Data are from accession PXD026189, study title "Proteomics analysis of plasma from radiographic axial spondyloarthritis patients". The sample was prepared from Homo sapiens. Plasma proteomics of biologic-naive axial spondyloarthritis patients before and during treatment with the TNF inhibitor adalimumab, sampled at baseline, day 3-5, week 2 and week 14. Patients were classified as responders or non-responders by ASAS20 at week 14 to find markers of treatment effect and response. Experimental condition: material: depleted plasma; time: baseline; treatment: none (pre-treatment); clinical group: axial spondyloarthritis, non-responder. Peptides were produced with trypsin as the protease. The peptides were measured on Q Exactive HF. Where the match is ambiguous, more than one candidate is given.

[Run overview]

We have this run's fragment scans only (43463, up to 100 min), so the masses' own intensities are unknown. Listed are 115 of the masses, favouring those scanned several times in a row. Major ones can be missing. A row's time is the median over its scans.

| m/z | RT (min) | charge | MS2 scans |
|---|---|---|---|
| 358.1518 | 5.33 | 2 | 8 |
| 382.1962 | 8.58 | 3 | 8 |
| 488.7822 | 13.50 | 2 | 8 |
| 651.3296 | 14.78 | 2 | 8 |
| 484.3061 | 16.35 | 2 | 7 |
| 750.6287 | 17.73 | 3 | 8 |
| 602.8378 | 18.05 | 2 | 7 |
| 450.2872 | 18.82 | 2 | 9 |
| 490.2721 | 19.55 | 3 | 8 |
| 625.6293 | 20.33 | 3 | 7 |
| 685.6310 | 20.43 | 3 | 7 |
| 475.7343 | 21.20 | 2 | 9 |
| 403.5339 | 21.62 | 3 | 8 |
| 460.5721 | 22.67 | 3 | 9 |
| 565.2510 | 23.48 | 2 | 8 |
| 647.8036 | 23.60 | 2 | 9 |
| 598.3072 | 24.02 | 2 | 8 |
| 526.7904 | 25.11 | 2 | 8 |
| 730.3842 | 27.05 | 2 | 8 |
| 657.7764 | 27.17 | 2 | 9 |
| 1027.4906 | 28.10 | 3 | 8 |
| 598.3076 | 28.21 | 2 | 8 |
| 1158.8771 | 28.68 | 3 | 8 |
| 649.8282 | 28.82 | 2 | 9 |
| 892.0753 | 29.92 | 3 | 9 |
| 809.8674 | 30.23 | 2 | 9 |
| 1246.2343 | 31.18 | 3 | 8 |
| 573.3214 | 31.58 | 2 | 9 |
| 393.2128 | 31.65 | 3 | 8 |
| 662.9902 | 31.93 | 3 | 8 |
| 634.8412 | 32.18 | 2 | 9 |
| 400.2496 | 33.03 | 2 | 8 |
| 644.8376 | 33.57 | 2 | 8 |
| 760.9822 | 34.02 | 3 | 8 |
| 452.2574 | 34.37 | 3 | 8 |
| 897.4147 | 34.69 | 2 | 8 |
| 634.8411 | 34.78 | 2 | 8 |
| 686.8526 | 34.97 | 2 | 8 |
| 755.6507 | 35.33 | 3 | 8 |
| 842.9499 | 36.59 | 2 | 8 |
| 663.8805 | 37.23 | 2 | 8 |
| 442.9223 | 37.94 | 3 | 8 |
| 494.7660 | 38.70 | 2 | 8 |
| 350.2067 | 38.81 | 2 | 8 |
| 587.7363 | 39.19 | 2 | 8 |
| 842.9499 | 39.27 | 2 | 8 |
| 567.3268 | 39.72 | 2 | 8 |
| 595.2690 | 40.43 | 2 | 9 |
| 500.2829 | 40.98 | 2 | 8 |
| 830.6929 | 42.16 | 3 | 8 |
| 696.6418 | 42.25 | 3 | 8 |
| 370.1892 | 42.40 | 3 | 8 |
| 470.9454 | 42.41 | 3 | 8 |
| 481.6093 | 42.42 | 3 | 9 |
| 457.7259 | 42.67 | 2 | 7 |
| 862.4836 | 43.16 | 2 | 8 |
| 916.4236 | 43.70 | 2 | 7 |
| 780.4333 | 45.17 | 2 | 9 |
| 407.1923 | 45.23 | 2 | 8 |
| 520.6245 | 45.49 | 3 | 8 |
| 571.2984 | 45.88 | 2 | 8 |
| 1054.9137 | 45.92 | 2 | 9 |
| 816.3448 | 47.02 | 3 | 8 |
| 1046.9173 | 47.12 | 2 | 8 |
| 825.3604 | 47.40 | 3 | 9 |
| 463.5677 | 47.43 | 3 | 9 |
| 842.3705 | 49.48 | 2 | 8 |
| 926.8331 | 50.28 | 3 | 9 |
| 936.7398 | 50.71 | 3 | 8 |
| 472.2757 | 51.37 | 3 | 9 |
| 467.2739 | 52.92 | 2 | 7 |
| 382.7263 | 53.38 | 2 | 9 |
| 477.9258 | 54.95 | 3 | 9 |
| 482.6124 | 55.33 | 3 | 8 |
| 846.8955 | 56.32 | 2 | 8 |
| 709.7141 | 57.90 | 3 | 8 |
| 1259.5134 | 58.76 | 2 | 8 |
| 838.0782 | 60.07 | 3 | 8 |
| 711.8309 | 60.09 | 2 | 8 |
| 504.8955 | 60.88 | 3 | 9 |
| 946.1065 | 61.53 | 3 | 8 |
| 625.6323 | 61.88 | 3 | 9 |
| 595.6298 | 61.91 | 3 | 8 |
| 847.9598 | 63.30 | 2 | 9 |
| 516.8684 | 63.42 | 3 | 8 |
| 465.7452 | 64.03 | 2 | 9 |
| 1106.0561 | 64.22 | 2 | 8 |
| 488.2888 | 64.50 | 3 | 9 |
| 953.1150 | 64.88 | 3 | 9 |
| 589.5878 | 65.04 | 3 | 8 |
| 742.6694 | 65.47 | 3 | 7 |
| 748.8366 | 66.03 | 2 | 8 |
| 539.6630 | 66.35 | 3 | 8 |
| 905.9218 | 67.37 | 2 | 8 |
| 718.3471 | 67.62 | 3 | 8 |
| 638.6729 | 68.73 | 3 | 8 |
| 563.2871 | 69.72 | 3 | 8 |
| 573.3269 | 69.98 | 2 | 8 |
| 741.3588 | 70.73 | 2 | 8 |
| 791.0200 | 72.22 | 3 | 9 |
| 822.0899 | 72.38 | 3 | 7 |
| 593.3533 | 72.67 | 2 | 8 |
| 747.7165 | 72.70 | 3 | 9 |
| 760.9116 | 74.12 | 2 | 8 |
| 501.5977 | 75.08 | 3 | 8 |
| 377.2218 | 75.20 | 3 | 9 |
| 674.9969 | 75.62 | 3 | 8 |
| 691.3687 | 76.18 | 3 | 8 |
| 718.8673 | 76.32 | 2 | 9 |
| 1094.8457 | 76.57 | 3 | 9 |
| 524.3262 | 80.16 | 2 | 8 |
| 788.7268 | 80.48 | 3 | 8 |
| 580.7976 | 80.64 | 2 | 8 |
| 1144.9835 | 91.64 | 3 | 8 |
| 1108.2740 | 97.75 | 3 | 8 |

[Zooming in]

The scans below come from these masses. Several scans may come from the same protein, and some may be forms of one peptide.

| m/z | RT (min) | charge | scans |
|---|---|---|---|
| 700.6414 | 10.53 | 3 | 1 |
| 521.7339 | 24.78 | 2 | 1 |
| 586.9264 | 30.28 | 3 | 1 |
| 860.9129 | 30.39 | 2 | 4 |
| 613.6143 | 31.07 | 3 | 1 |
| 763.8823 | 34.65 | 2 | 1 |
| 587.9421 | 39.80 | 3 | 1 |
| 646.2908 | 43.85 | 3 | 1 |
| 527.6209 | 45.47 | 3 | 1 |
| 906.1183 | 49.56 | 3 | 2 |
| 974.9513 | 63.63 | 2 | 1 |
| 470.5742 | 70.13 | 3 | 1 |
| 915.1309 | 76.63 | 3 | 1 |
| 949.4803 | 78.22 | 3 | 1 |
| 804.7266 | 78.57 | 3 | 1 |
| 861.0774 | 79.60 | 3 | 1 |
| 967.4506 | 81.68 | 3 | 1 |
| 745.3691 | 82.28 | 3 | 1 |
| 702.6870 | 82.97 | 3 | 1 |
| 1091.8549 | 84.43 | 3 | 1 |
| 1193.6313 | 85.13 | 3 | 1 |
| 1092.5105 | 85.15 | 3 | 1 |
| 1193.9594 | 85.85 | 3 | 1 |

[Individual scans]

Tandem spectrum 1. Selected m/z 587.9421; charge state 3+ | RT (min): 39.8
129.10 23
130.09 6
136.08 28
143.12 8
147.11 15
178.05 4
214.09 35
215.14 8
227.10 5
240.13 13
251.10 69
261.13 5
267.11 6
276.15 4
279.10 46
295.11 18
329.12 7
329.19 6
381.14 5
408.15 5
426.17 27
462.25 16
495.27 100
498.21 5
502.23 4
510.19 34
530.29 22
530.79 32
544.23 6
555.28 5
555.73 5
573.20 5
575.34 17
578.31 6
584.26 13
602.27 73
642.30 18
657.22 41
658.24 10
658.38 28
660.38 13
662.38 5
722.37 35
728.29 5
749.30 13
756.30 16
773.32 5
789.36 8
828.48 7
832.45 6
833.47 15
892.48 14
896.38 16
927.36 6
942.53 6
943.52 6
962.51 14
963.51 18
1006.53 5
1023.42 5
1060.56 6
Interpreted peaks: 129.10 (y1-H2O) | 130.09 (y1-NH3) | 147.11 (y1) | 267.11 (b2) | 276.15 (y2) | 329.12 (b5++) | 462.25 (y4) | 510.19 (b4) | 575.34 (y5) | 657.22 (b5) | 658.38 (y6-CH4SO) | 722.37 (y6) | 756.30 (b6) | 828.48 (y8-CH4SO) | 892.48 (y8) | 927.36 (b8) | 942.53 (y9-CH4SO) | 1006.53 (y9) | 1023.42 (b9-NH3)
Possible sequences:
1. HEQDM[+15.9949]VNGIM[+15.9949]LSVEK	firm

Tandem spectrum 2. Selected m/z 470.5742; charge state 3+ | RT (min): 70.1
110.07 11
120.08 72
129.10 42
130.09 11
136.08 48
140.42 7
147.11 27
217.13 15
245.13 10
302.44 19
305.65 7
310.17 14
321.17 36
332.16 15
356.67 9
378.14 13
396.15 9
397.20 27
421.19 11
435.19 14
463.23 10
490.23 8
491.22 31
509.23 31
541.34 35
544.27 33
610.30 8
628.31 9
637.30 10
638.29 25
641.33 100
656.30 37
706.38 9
Interpreted peaks: 110.07 (imm H) | 120.08 (imm F) | 129.10 (y1-H2O) | 130.09 (y1-NH3) | 136.08 (imm Y) | 147.11 (y1) | 217.13 (int(PF-CO)) | 245.13 (int(PF)) | 310.17 (y2) | 321.17 (y5++) | 332.16 (int(PFS)) | 378.14 (b3-H2O) | 396.15 (b3) | 397.20 (y3) | 491.22 (b4-H2O) | 509.23 (b4) | 544.27 (y4) | 638.29 (b5-H2O) | 641.33 (y5) | 656.30 (b5)
Possible sequences:
1. EQ[+0.9840]HLFLPFSYK	good

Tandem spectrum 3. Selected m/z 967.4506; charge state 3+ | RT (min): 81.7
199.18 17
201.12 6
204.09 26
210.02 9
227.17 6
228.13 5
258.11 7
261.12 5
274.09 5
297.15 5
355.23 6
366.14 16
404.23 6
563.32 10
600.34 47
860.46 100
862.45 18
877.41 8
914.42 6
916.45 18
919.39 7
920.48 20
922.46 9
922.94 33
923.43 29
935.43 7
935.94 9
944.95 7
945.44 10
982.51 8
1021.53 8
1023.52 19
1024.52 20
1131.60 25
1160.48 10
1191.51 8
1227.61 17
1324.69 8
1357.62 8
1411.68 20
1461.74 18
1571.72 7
Interpreted peaks: -
Possible sequences: not identified

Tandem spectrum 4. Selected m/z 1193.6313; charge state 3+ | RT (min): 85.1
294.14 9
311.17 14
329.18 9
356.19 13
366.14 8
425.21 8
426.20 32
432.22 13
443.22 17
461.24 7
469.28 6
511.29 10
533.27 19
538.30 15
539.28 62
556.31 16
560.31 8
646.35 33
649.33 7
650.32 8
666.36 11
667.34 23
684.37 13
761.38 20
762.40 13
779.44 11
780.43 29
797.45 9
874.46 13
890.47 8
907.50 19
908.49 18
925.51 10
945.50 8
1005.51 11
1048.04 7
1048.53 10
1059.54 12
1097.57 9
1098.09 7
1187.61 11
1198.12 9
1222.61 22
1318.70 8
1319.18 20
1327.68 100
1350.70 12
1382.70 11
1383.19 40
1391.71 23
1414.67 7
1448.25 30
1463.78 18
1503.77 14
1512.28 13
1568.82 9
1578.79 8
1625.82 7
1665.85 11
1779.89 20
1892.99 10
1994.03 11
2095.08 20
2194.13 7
Interpreted peaks: 311.17 (b3-H2O) | 329.18 (b3) | 356.19 (int(NLQ)) | 425.21 (b4-H2O) | 426.20 (b4-NH3) | 432.22 (y4) | 443.22 (b4) | 461.24 (int(PYSL)) | 469.28 (int(NLQL)) | 533.27 (y5) | 538.30 (b5-H2O) | 539.28 (b5-NH3) | 556.31 (b5) | 560.31 (int(PYSLV)) | 646.35 (y6) | 666.36 (b6-H2O) | 667.34 (b6-NH3) | 684.37 (b6) | 761.38 (y7) | 779.44 (b7-H2O) | 780.43 (b7-NH3) | 797.45 (b7) | 874.46 (y8) | 907.50 (b8-H2O) | 908.49 (b8-NH3) | 925.51 (b8) | 945.50 (y9) | 1048.04 (y19++) | 1048.53 (y19++ iso1) | 1059.54 (y10) | 1097.57 (y20++) | 1187.61 (prec-H2O+++) | 1222.61 (y11) | 1318.70 (y24-H2O++) | 1319.18 (y24-NH3++) | 1327.68 (y24++) | 1350.70 (y12) | 1382.70 (y25-H2O++) | 1383.19 (y25-NH3++) | 1391.71 (y25++) | 1448.25 (y26++) | 1463.78 (y13) | 1503.77 (y27-NH3++) | 1512.28 (y27++) | 1568.82 (y28++) | 1578.79 (y14) | 1625.82 (y29++) | 1665.85 (y15) | 1779.89 (y16) | 1892.99 (y17) | 1994.03 (y18) | 2095.08 (y19) | 2194.13 (y20)
Possible sequences:
1. QTVNLQLQPYSLVTTLNSDLKYNALDLTNNGK	firm

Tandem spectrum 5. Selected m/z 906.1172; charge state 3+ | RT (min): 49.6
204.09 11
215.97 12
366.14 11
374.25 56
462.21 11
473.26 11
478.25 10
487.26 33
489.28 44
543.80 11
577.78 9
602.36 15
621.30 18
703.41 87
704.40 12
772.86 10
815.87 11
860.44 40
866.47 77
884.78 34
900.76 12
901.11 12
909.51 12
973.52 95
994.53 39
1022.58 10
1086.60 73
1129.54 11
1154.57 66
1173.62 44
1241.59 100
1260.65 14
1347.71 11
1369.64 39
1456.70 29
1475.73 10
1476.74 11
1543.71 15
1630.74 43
Interpreted peaks: 374.25 (y3) | 462.21 (b4) | 478.25 (b9-H2O++) | 487.26 (b9++) | 489.28 (y4) | 543.80 (b10++) | 577.78 (y9++) | 602.36 (y5) | 621.30 (y10++) | 703.41 (y6) | 815.87 (y14++) | 860.44 (b8) | 866.47 (y7) | 884.78 (prec-CH4SO+++) | 909.51 (b9-CH4SO) | 973.52 (b9) | 994.53 (y8) | 1086.60 (b10) | 1154.57 (y9) | 1173.62 (b11) | 1241.59 (y10) | 1260.65 (b12) | 1347.71 (b13) | 1369.64 (y11) | 1456.70 (y12) | 1475.73 (b14) | 1476.74 (b14 iso1) | 1543.71 (y13) | 1630.74 (y14)
Possible sequences:
1. GM[+15.9949]TRPLSTLISSSQSC[+57.0215]QYTLDAKR	firm

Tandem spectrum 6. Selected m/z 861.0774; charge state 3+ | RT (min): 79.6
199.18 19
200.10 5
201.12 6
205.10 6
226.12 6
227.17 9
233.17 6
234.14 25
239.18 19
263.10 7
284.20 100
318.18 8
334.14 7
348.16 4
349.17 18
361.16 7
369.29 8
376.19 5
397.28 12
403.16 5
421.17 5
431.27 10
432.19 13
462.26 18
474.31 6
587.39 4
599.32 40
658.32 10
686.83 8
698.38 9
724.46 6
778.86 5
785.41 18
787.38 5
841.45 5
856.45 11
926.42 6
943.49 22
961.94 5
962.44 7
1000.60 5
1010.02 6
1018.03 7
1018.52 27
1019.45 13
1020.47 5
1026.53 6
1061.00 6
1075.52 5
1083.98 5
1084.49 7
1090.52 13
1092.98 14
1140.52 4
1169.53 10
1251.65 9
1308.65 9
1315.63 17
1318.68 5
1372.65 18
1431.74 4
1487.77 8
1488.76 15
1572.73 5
Interpreted peaks: 199.18 (int(LL-CO)) | 226.12 (int(PQ)) | 227.17 (int(LL)) | 234.14 (y2) | 263.10 (int(FD)) | 284.20 (b3) | 334.14 (int(FDA)) | 349.17 (y3) | 369.29 (a4) | 376.19 (int(IFD)) | 397.28 (b4) | 421.17 (int(FDAS)) | 462.26 (y4) | 599.32 (y5) | 658.32 (y12++) | 686.83 (y13++) | 698.38 (y6) | 785.41 (y7) | 856.45 (y8) | 926.42 (y17++) | 943.49 (y9) | 961.94 (y18++) | 962.44 (y18++ iso1) | 1019.45 (y19++) | 1083.98 (y20-H2O++) | 1090.52 (y10) | 1092.98 (y20++) | 1140.52 (y21-H2O++) | 1308.65 (y13-CH4SO) | 1315.63 (y12) | 1372.65 (y13)
Possible sequences:
1. GLLIFDASSSW[+31.9898]GPQM[+15.9949]SASVHLDSK	good

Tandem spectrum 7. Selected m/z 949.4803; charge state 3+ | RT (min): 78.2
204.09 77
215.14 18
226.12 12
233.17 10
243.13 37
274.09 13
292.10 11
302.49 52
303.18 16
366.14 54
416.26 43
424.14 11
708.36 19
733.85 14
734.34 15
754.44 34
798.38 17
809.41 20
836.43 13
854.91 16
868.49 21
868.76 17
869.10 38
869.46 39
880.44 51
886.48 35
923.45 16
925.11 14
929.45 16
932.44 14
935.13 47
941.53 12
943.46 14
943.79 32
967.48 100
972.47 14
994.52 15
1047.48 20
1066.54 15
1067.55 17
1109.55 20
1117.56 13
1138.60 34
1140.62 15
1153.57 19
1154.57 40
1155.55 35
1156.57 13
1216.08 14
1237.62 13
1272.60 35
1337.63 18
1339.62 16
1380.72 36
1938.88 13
Interpreted peaks: -
Possible sequences: no peptide assigned

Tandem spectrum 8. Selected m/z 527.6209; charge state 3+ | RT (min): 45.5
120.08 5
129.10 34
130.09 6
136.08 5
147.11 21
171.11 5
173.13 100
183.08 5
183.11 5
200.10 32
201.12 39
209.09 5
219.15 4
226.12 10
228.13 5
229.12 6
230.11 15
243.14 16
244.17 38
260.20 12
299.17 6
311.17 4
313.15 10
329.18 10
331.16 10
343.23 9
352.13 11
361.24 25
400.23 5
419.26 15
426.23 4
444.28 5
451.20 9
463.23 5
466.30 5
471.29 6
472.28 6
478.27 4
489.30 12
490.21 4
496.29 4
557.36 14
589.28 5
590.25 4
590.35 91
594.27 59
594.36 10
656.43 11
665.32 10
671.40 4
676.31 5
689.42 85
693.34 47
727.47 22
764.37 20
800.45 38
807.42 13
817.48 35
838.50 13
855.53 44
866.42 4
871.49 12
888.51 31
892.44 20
Interpreted peaks: 129.10 (y1-H2O) | 130.09 (y1-NH3) | 136.08 (imm Y) | 147.11 (y1) | 171.11 (int(VA)) | 173.13 (int(VT-CO)) | 183.11 (int(VT-H2O)) | 200.10 (int(AQ)) | 201.12 (int(VT)) | 226.12 (b2-NH3) | 228.13 (int(QV)) | 230.11 (int(TQ)) | 243.14 (b2) | 260.20 (y2) | 299.17 (int(VAQ)) | 311.17 (int(QVT-H2O)) | 313.15 (int(TQT-H2O)) | 329.18 (int(QVT)) | 331.16 (int(TQT)) | 343.23 (y3-H2O) | 352.13 (int(YGM)) | 361.24 (y3) | 451.20 (int(YGMV)) | 463.23 (b4) | 471.29 (y4-H2O) | 472.28 (y4-NH3) | 489.30 (y4) | 590.35 (y5) | 594.27 (b5) | 671.40 (y6-H2O) | 676.31 (b6-NH3) | 689.42 (y6) | 693.34 (b6) | 764.37 (b7) | 800.45 (y7-NH3) | 817.48 (y7) | 871.49 (y8-NH3) | 888.51 (y8) | 892.44 (b8)
Possible sequences:
1. NKYGMVAQVTQTLK	firm

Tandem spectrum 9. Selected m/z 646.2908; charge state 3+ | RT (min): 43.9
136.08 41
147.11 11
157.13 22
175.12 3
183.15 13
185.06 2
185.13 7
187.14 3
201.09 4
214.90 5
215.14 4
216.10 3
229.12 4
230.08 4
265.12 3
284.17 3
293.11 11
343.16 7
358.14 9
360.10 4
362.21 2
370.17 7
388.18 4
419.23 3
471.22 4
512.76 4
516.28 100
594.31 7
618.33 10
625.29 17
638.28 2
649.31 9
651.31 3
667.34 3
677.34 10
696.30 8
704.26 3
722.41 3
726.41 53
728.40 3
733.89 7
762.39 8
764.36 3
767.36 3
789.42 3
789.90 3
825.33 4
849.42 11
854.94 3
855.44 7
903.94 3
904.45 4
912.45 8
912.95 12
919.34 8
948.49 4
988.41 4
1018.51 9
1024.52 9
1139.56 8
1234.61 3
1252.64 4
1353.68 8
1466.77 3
Interpreted peaks: 136.08 (imm Y) | 147.11 (y1) | 157.13 (a2) | 185.13 (b2) | 216.10 (int(SQ)) | 229.12 (int(ID)) | 265.12 (int(YE-CO)) | 293.11 (int(YE)) | 360.10 (int(DED)) | 362.21 (y3) | 370.17 (int(PGSQ)) | 419.23 (y4) | 516.28 (y5) | 704.26 (b6) | 726.41 (y7) | 855.44 (y8) | 919.34 (b8) | 1018.51 (y9)
Possible sequences:
1. AIDEDC[+57.0215]SQYEPIPGSQK	firm

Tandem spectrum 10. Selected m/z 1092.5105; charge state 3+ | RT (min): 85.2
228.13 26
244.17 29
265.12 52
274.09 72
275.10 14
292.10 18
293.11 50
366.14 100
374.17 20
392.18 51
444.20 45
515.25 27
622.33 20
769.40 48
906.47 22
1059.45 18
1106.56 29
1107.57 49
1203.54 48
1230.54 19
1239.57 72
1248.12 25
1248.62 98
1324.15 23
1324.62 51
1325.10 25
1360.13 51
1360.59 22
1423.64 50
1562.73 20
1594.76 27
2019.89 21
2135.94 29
Interpreted peaks: -
Possible sequences: none found

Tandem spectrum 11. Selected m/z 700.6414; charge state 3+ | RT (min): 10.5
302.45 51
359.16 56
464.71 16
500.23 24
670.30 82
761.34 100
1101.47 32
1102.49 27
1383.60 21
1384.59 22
Interpreted peaks: 359.16 (b5++) | 464.71 (b7++) | 500.23 (b8++) | 670.30 (b11++) | 761.34 (y8) | 1101.47 (y11) | 1383.60 (y14) | 1384.59 (y14 iso1)
Possible sequences:
1. RREC[+57.0215]DNPAPQN[+0.9840]GGASC[+57.0215]PGR	tentative

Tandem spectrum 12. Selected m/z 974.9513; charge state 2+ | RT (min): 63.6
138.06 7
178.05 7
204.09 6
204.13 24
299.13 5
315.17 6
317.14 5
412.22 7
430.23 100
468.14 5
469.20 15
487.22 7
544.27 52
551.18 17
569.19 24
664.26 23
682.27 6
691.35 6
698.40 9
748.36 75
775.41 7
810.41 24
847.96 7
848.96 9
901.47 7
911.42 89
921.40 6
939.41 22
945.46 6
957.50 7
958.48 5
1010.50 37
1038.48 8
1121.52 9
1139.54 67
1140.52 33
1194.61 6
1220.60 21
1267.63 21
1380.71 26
Interpreted peaks: 204.13 (y2) | 299.13 (b3-H2O) | 315.17 (y3-H2O) | 317.14 (b3) | 412.22 (y4-H2O) | 430.23 (y4) | 468.14 (b4) | 544.27 (y5) | 551.18 (b5-H2O) | 569.19 (b5) | 664.26 (b6-H2O) | 682.27 (b6) | 691.35 (y6) | 748.36 (y7) | 911.42 (y8) | 921.40 (b8-H2O) | 939.41 (b8) | 1010.50 (y9) | 1038.48 (b9) | 1121.52 (y10-H2O) | 1139.54 (y10) | 1267.63 (y11) | 1380.71 (y12)
Possible sequences:
1. TSQC[+47.9847]TLKEVYGFNPEGK	good

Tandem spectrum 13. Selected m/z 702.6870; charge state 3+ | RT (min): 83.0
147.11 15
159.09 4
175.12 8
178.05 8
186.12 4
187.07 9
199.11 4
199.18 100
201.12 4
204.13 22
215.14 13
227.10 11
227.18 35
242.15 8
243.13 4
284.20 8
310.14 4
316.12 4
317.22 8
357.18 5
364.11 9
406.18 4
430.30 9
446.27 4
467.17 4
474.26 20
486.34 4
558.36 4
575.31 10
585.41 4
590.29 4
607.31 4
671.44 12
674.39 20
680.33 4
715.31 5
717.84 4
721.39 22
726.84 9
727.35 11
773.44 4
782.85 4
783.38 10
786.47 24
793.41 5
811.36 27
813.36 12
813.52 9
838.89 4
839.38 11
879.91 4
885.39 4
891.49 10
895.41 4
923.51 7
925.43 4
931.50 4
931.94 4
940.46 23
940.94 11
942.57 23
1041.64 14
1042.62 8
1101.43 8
Interpreted peaks: 147.11 (y1) | 186.12 (y2-H2O) | 199.18 (a2) | 201.12 (int(SL)) | 204.13 (y2) | 215.14 (int(EL-CO)) | 227.18 (b2) | 242.15 (int(LQ)) | 243.13 (int(EL)) | 284.20 (b3) | 317.22 (y3) | 357.18 (int(DLQ)) | 430.30 (y4) | 558.36 (y5) | 671.44 (y6) | 786.47 (y7) | 838.89 (b15++) | 895.41 (b16++) | 923.51 (y8) | 931.94 (y17-NH3++) | 940.46 (y17++)
Possible sequences:
1. ILGEELGFASLHDLQLLGK + an iron(III) ion in place of three protons (+52.911 Da) (site open)	good

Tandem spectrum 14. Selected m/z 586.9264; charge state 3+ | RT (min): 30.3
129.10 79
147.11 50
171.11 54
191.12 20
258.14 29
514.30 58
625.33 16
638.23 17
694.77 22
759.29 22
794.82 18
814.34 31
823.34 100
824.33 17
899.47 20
Interpreted peaks: 129.10 (y1-H2O) | 147.11 (y1) | 171.11 (b2) | 258.14 (b3) | 694.77 (y13++) | 814.34 (y16-H2O++) | 823.34 (y16++)
Possible sequences:
1. LGSLGAAC[+57.0215]EQTQTEGAK with a calcium ion in place of two protons (+37.947 Da) (unlocalised)	tentative

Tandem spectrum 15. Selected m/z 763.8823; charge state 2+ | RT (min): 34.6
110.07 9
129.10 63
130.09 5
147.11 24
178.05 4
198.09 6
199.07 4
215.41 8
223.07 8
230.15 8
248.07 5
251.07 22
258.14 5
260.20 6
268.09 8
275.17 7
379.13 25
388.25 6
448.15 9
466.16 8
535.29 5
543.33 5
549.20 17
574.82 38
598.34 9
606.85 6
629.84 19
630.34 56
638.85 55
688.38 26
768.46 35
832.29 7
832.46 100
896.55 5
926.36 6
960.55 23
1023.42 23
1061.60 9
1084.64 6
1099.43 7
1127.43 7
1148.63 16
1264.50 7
Interpreted peaks: 129.10 (y1-H2O) | 130.09 (y1-NH3) | 147.11 (y1) | 223.07 (a2) | 230.15 (int(TK)) | 251.07 (b2) | 258.14 (y2-NH3) | 275.17 (y2) | 379.13 (b3) | 388.25 (y3) | 448.15 (b4-H2O) | 466.16 (b4) | 535.29 (y4) | 549.20 (b5-H2O) | 574.82 (y10++) | 606.85 (y11-CH4SO++) | 629.84 (y11-H2O++) | 630.34 (y11-NH3++) | 638.85 (y11++) | 688.38 (y12++) | 768.46 (y7-CH4SO) | 832.46 (y7) | 896.55 (y8-CH4SO) | 960.55 (y8) | 1061.60 (y9) | 1084.64 (y10-CH4SO) | 1148.63 (y10)
Possible sequences:
1. C[+47.9847]VQSTKPSLM[+15.9949]IQK	good

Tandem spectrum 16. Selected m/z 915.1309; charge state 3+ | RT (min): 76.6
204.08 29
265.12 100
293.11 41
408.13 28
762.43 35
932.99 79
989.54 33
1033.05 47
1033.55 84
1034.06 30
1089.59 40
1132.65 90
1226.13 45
Interpreted peaks: 265.12 (a2) | 293.11 (b2) | 408.13 (b3) | 762.43 (y7) | 932.99 (y18++) | 989.54 (y19++) | 1033.05 (y20++) | 1033.55 (y20++ iso1) | 1089.59 (y21++) | 1132.65 (y11) | 1226.13 (y24++)
Possible sequences:
1. YEDGTLSLTSTSDLQSGIIKN[+0.9840]TASLK	fair

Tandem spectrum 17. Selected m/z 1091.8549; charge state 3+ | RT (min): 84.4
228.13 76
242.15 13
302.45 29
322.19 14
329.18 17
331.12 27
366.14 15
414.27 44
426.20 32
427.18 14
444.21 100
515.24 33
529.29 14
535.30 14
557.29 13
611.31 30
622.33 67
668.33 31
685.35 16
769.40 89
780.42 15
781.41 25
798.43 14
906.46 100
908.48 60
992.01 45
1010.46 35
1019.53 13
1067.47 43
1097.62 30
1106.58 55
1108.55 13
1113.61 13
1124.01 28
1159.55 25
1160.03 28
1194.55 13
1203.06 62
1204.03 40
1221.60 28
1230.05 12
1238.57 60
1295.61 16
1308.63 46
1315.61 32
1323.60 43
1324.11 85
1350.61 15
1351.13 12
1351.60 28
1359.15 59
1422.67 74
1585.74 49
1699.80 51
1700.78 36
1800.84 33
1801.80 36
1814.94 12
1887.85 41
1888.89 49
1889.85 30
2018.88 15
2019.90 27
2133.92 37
Interpreted peaks: 228.13 (b2) | 242.15 (int(IAG)) | 322.19 (y2) | 329.18 (b3) | 331.12 (int(NTD)) | 426.20 (b4-H2O) | 427.18 (b4-NH3) | 444.21 (b4) | 529.29 (a5) | 535.30 (y4) | 557.29 (b5) | 611.31 (y10++) | 622.33 (y5) | 668.33 (b7-NH3) | 685.35 (b7) | 769.40 (y6) | 780.42 (b8-H2O) | 781.41 (b8-NH3) | 798.43 (b8) | 906.46 (y7) | 1019.53 (y8) | 1067.47 (y18++) | 1106.58 (y9) | 1124.01 (y19++) | 1159.55 (y20++) | 1194.55 (y21-NH3++) | 1203.06 (y21++) | 1221.60 (y10) | 1230.05 (y22-NH3++) | 1238.57 (y22++) | 1308.63 (y11) | 1323.60 (y24++) | 1324.11 (y24++ iso1) | 1350.61 (y25-NH3++) | 1359.15 (y25++) | 1422.67 (y12) | 1585.74 (y13) | 1699.80 (y14) | 1800.84 (y15) | 1887.85 (y16) | 2018.88 (y17) | 2019.90 (y17 iso1) | 2133.92 (y18)
Possible sequences:
1. LNTDIAGLASAIDMSTNYNSDSLHFSNVFR	firm

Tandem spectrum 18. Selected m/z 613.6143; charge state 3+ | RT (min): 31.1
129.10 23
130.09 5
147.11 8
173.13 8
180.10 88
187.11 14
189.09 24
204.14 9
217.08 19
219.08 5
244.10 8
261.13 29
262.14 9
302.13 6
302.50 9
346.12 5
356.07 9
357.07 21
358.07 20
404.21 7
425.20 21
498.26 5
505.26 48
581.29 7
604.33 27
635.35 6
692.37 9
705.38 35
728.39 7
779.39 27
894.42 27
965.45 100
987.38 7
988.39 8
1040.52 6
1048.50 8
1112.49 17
Interpreted peaks: -
Possible sequences: none found

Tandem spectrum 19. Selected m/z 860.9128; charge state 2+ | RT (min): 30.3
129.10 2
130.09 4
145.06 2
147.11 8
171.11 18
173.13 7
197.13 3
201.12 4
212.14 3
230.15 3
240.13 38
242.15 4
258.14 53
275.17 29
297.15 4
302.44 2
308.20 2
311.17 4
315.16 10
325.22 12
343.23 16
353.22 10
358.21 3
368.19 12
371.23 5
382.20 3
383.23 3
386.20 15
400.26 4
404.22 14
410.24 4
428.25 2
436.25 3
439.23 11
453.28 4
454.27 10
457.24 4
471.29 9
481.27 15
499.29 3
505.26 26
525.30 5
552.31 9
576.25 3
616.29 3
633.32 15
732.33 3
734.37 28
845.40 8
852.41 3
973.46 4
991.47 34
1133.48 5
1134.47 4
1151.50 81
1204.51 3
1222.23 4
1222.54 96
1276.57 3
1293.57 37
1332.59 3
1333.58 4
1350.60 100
Interpreted peaks: 129.10 (y1-H2O) | 130.09 (y1-NH3) | 145.06 (int(GS)) | 147.11 (y1) | 171.11 (b2) | 201.12 (y2-NH3) | 230.15 (a3) | 240.13 (b3-H2O) | 242.15 (int(LGA)) | 258.14 (b3) | 275.17 (y3) | 315.16 (int(GSLG)) | 343.23 (a4) | 353.22 (b4-H2O) | 371.23 (b4) | 386.20 (y4-H2O) | 400.26 (a5) | 404.22 (y4) | 410.24 (b5-H2O) | 428.25 (b5) | 471.29 (a6) | 481.27 (b6-H2O) | 499.29 (b6) | 505.26 (y5) | 552.31 (b7-H2O) | 576.25 (y10++) | 616.29 (y6-NH3) | 633.32 (y6) | 734.37 (y7) | 845.40 (y8-NH3) | 973.46 (y9-H2O) | 991.47 (y9) | 1133.48 (y10-H2O) | 1134.47 (y10-NH3) | 1151.50 (y10) | 1222.54 (y11) | 1293.57 (y12) | 1332.59 (y13-H2O) | 1333.58 (y13-NH3) | 1350.60 (y13)
Possible sequences:
1. LGSLGAAC[+57.0215]EQTQTEGAK	firm

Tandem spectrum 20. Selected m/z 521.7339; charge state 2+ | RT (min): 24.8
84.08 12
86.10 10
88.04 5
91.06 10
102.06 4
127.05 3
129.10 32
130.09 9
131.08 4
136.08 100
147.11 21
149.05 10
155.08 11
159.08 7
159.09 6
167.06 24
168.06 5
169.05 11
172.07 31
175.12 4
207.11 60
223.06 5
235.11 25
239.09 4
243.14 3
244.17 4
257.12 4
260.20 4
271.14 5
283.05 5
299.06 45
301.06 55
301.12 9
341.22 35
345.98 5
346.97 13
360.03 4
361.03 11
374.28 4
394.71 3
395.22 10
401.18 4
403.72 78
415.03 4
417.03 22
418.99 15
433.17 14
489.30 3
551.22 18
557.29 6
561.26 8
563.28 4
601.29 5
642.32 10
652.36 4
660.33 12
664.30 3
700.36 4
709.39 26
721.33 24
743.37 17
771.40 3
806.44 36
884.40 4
Interpreted peaks: 86.10 (imm L/I) | 131.08 (a2) | 136.08 (imm Y) | 159.08 (b2) | 175.12 (y1) | 551.22 (y4) | 561.26 (b6-H2O) | 664.30 (y5) | 721.33 (y6) | 884.40 (y7)
Possible sequences:
1. GTYGLSC[+57.0215]Q[+0.9840]R	fair

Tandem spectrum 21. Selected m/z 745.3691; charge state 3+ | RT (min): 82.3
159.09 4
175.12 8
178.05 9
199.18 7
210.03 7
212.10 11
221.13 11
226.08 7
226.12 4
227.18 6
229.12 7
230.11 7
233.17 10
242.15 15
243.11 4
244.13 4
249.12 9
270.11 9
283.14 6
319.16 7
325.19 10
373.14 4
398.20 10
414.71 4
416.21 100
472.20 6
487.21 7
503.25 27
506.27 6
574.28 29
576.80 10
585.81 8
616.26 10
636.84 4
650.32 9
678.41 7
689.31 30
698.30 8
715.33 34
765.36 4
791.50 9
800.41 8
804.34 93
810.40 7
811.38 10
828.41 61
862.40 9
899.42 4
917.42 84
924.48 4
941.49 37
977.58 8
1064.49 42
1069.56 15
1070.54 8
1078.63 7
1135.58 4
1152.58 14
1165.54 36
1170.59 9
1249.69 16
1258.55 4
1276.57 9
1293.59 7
Interpreted peaks: 199.18 (int(LL-CO)) | 212.10 (int(QT-H2O)) | 221.13 (int(TF-CO)) | 226.12 (b2-H2O) | 227.18 (int(LL)) | 229.12 (int(EV)) | 230.11 (int(QT)) | 242.15 (int(LQ)) | 244.13 (b2) | 249.12 (int(TF)) | 270.11 (int(PGD)) | 319.16 (y3) | 373.14 (int(DQE)) | 398.20 (y4-H2O) | 414.71 (b7++) | 416.21 (y4) | 487.21 (b4) | 503.25 (y5) | 574.28 (y6) | 576.80 (b10-H2O++) | 585.81 (b10++) | 616.26 (b5) | 689.31 (y7) | 698.30 (b6-NH3) | 715.33 (b6) | 800.41 (a7) | 804.34 (y8) | 810.40 (b7-H2O) | 811.38 (b7-NH3) | 828.41 (b7) | 899.42 (y9-H2O) | 917.42 (y9) | 924.48 (b8-NH3) | 941.49 (b8) | 1064.49 (y10) | 1069.56 (b9) | 1152.58 (b10-H2O) | 1165.54 (y11) | 1170.59 (b10) | 1276.57 (y12-NH3) | 1293.59 (y12)
Possible sequences:
1. DKDQEVLLQTFLDDASPGDK	firm

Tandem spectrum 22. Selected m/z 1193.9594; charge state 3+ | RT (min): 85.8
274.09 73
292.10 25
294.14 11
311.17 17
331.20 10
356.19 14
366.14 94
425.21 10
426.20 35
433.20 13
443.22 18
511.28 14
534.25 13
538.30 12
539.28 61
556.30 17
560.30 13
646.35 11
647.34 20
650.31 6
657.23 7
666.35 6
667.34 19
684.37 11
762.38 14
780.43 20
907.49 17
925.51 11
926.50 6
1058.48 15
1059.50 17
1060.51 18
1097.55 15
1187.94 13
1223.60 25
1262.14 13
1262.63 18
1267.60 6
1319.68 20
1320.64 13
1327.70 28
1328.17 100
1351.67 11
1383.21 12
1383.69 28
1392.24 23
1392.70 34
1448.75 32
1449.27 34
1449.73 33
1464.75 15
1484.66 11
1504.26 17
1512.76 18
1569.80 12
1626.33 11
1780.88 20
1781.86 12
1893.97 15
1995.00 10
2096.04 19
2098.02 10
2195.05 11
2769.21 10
Relative to scan 4, the neutral mass is about 0.98 Da heavier. Recurring here: that scan's b4, b5, b6 and b8. Shifted by that mass: that scan's y4 to 433.20, y5 to 534.25, y6 to 647.34, y7 to 762.38, y10 to 1060.51.
Interpreted peaks: 311.17 (b3-H2O) | 356.19 (int(NLQ)) | 425.21 (b4-H2O) | 426.20 (b4-NH3) | 433.20 (y4) | 443.22 (b4) | 534.25 (y5) | 538.30 (b5-H2O) | 539.28 (b5-NH3) | 556.30 (b5) | 560.30 (int(PYSLV)) | 647.34 (y6) | 666.35 (b6-H2O) | 667.34 (b6-NH3) | 684.37 (b6) | 762.38 (y7) | 780.43 (b7-NH3) | 907.49 (b8-H2O) | 925.51 (b8) | 1060.51 (y10) | 1187.94 (prec-H2O+++) | 1223.60 (y11) | 1319.68 (y24-NH3++) | 1328.17 (y24++) | 1351.67 (y12) | 1383.21 (y25-H2O++) | 1383.69 (y25-NH3++) | 1448.75 (y26++) | 1464.75 (y13) | 1504.26 (y27-NH3++) | 1512.76 (y27++) | 1626.33 (y29++) | 1780.88 (y16) | 1893.97 (y17) | 1995.00 (y18) | 2096.04 (y19)
Possible sequences:
1. QTVNLQLQPYSLVTTLNSDLKYNALDLTNN[+0.9840]GK	good
2. QTVNLQLQPYSLVTTLNSDLKYNALDLTN[+0.9840]NGK	speculative
Same sequence; the site is what is uncertain.

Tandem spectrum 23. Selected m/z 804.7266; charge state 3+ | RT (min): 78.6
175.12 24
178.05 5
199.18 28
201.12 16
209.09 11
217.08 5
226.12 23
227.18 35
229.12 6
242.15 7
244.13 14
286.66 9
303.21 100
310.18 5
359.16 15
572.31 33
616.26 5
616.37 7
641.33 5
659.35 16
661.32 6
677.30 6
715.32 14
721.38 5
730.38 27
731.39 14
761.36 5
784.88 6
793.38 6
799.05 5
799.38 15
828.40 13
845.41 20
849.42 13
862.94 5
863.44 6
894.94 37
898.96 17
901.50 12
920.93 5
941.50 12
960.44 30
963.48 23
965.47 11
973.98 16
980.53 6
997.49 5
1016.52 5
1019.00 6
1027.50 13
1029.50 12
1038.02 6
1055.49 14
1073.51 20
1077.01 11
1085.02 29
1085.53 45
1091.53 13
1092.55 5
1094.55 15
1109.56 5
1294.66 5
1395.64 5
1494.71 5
Interpreted peaks: -
Possible sequences: unidentified

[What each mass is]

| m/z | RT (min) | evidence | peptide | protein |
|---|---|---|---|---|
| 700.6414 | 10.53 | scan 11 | RREC[+57.0215]DNPAPQN[+0.9840]GGASC[+57.0215]PGR (uncertain) | C8A, if the peptide is right |
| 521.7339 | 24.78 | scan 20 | GTYGLSC[+57.0215]Q[+0.9840]R (uncertain) | APOB, if the peptide is right |
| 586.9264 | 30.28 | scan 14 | LGSLGAAC[+57.0215]EQTQTEGAK, carrying a calcium ion in place of two protons (+37.947 Da) at an undetermined site (only a guess) | C8A, if the peptide is right |
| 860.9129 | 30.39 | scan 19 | LGSLGAAC[+57.0215]EQTQTEGAK | C8A |
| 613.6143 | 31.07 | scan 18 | unknown | - |
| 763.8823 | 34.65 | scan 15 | C[+47.9847]VQSTKPSLM[+15.9949]IQK | APOB |
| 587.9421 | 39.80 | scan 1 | HEQDM[+15.9949]VNGIM[+15.9949]LSVEK | APOB |
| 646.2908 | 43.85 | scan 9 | AIDEDC[+57.0215]SQYEPIPGSQK | C8A |
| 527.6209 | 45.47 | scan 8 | NKYGMVAQVTQTLK | APOB |
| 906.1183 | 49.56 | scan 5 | GM[+15.9949]TRPLSTLISSSQSC[+57.0215]QYTLDAKR | APOB |
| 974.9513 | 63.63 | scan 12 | TSQC[+47.9847]TLKEVYGFNPEGK | APOB |
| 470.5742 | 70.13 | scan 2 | EQ[+0.9840]HLFLPFSYK | APOB |
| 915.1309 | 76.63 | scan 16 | YEDGTLSLTSTSDLQSGIIKN[+0.9840]TASLK (uncertain) | APOB, if the peptide is right |
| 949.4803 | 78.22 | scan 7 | unknown | - |
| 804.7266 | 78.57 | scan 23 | unknown | - |
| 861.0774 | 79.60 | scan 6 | GLLIFDASSSW[+31.9898]GPQM[+15.9949]SASVHLDSK | APOB |
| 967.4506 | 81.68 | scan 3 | unknown | - |
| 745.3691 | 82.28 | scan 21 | DKDQEVLLQTFLDDASPGDK | APOB |
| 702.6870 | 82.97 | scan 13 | ILGEELGFASLHDLQLLGK, carrying an iron(III) ion in place of three protons (+52.911 Da) at an undetermined site | APOB |
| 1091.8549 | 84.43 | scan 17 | LNTDIAGLASAIDMSTNYNSDSLHFSNVFR | APOB |
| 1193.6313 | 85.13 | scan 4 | QTVNLQLQPYSLVTTLNSDLKYNALDLTNNGK | APOB |
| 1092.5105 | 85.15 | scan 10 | unknown | - |
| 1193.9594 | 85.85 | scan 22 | QTVNLQLQPYSLVTTLNSDLKYNALDLTNN[+0.9840]GK (site uncertain) | APOB |

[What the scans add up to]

- Scans 1, 2, 4, 5, 6, 8, 12, 13, 15, 17, 21 and 22: 11 peptides of Apolipoprotein B-100 (APOB, P04114). These scans cover residues 94-110, 230-253, 263-287, 513-525, 538-557, 746-760, 779-797, 1451-1474, 1782-1813 and 1868-1897 of its 4563 residues. Scans 16 and 20 may belong here too.
- Scans 9 and 19: 2 peptides of Complement component C8 alpha chain (C8A, P07357). These scans cover residues 135-151 and 521-537 of its 584 residues. Scans 11 and 14 may belong here too.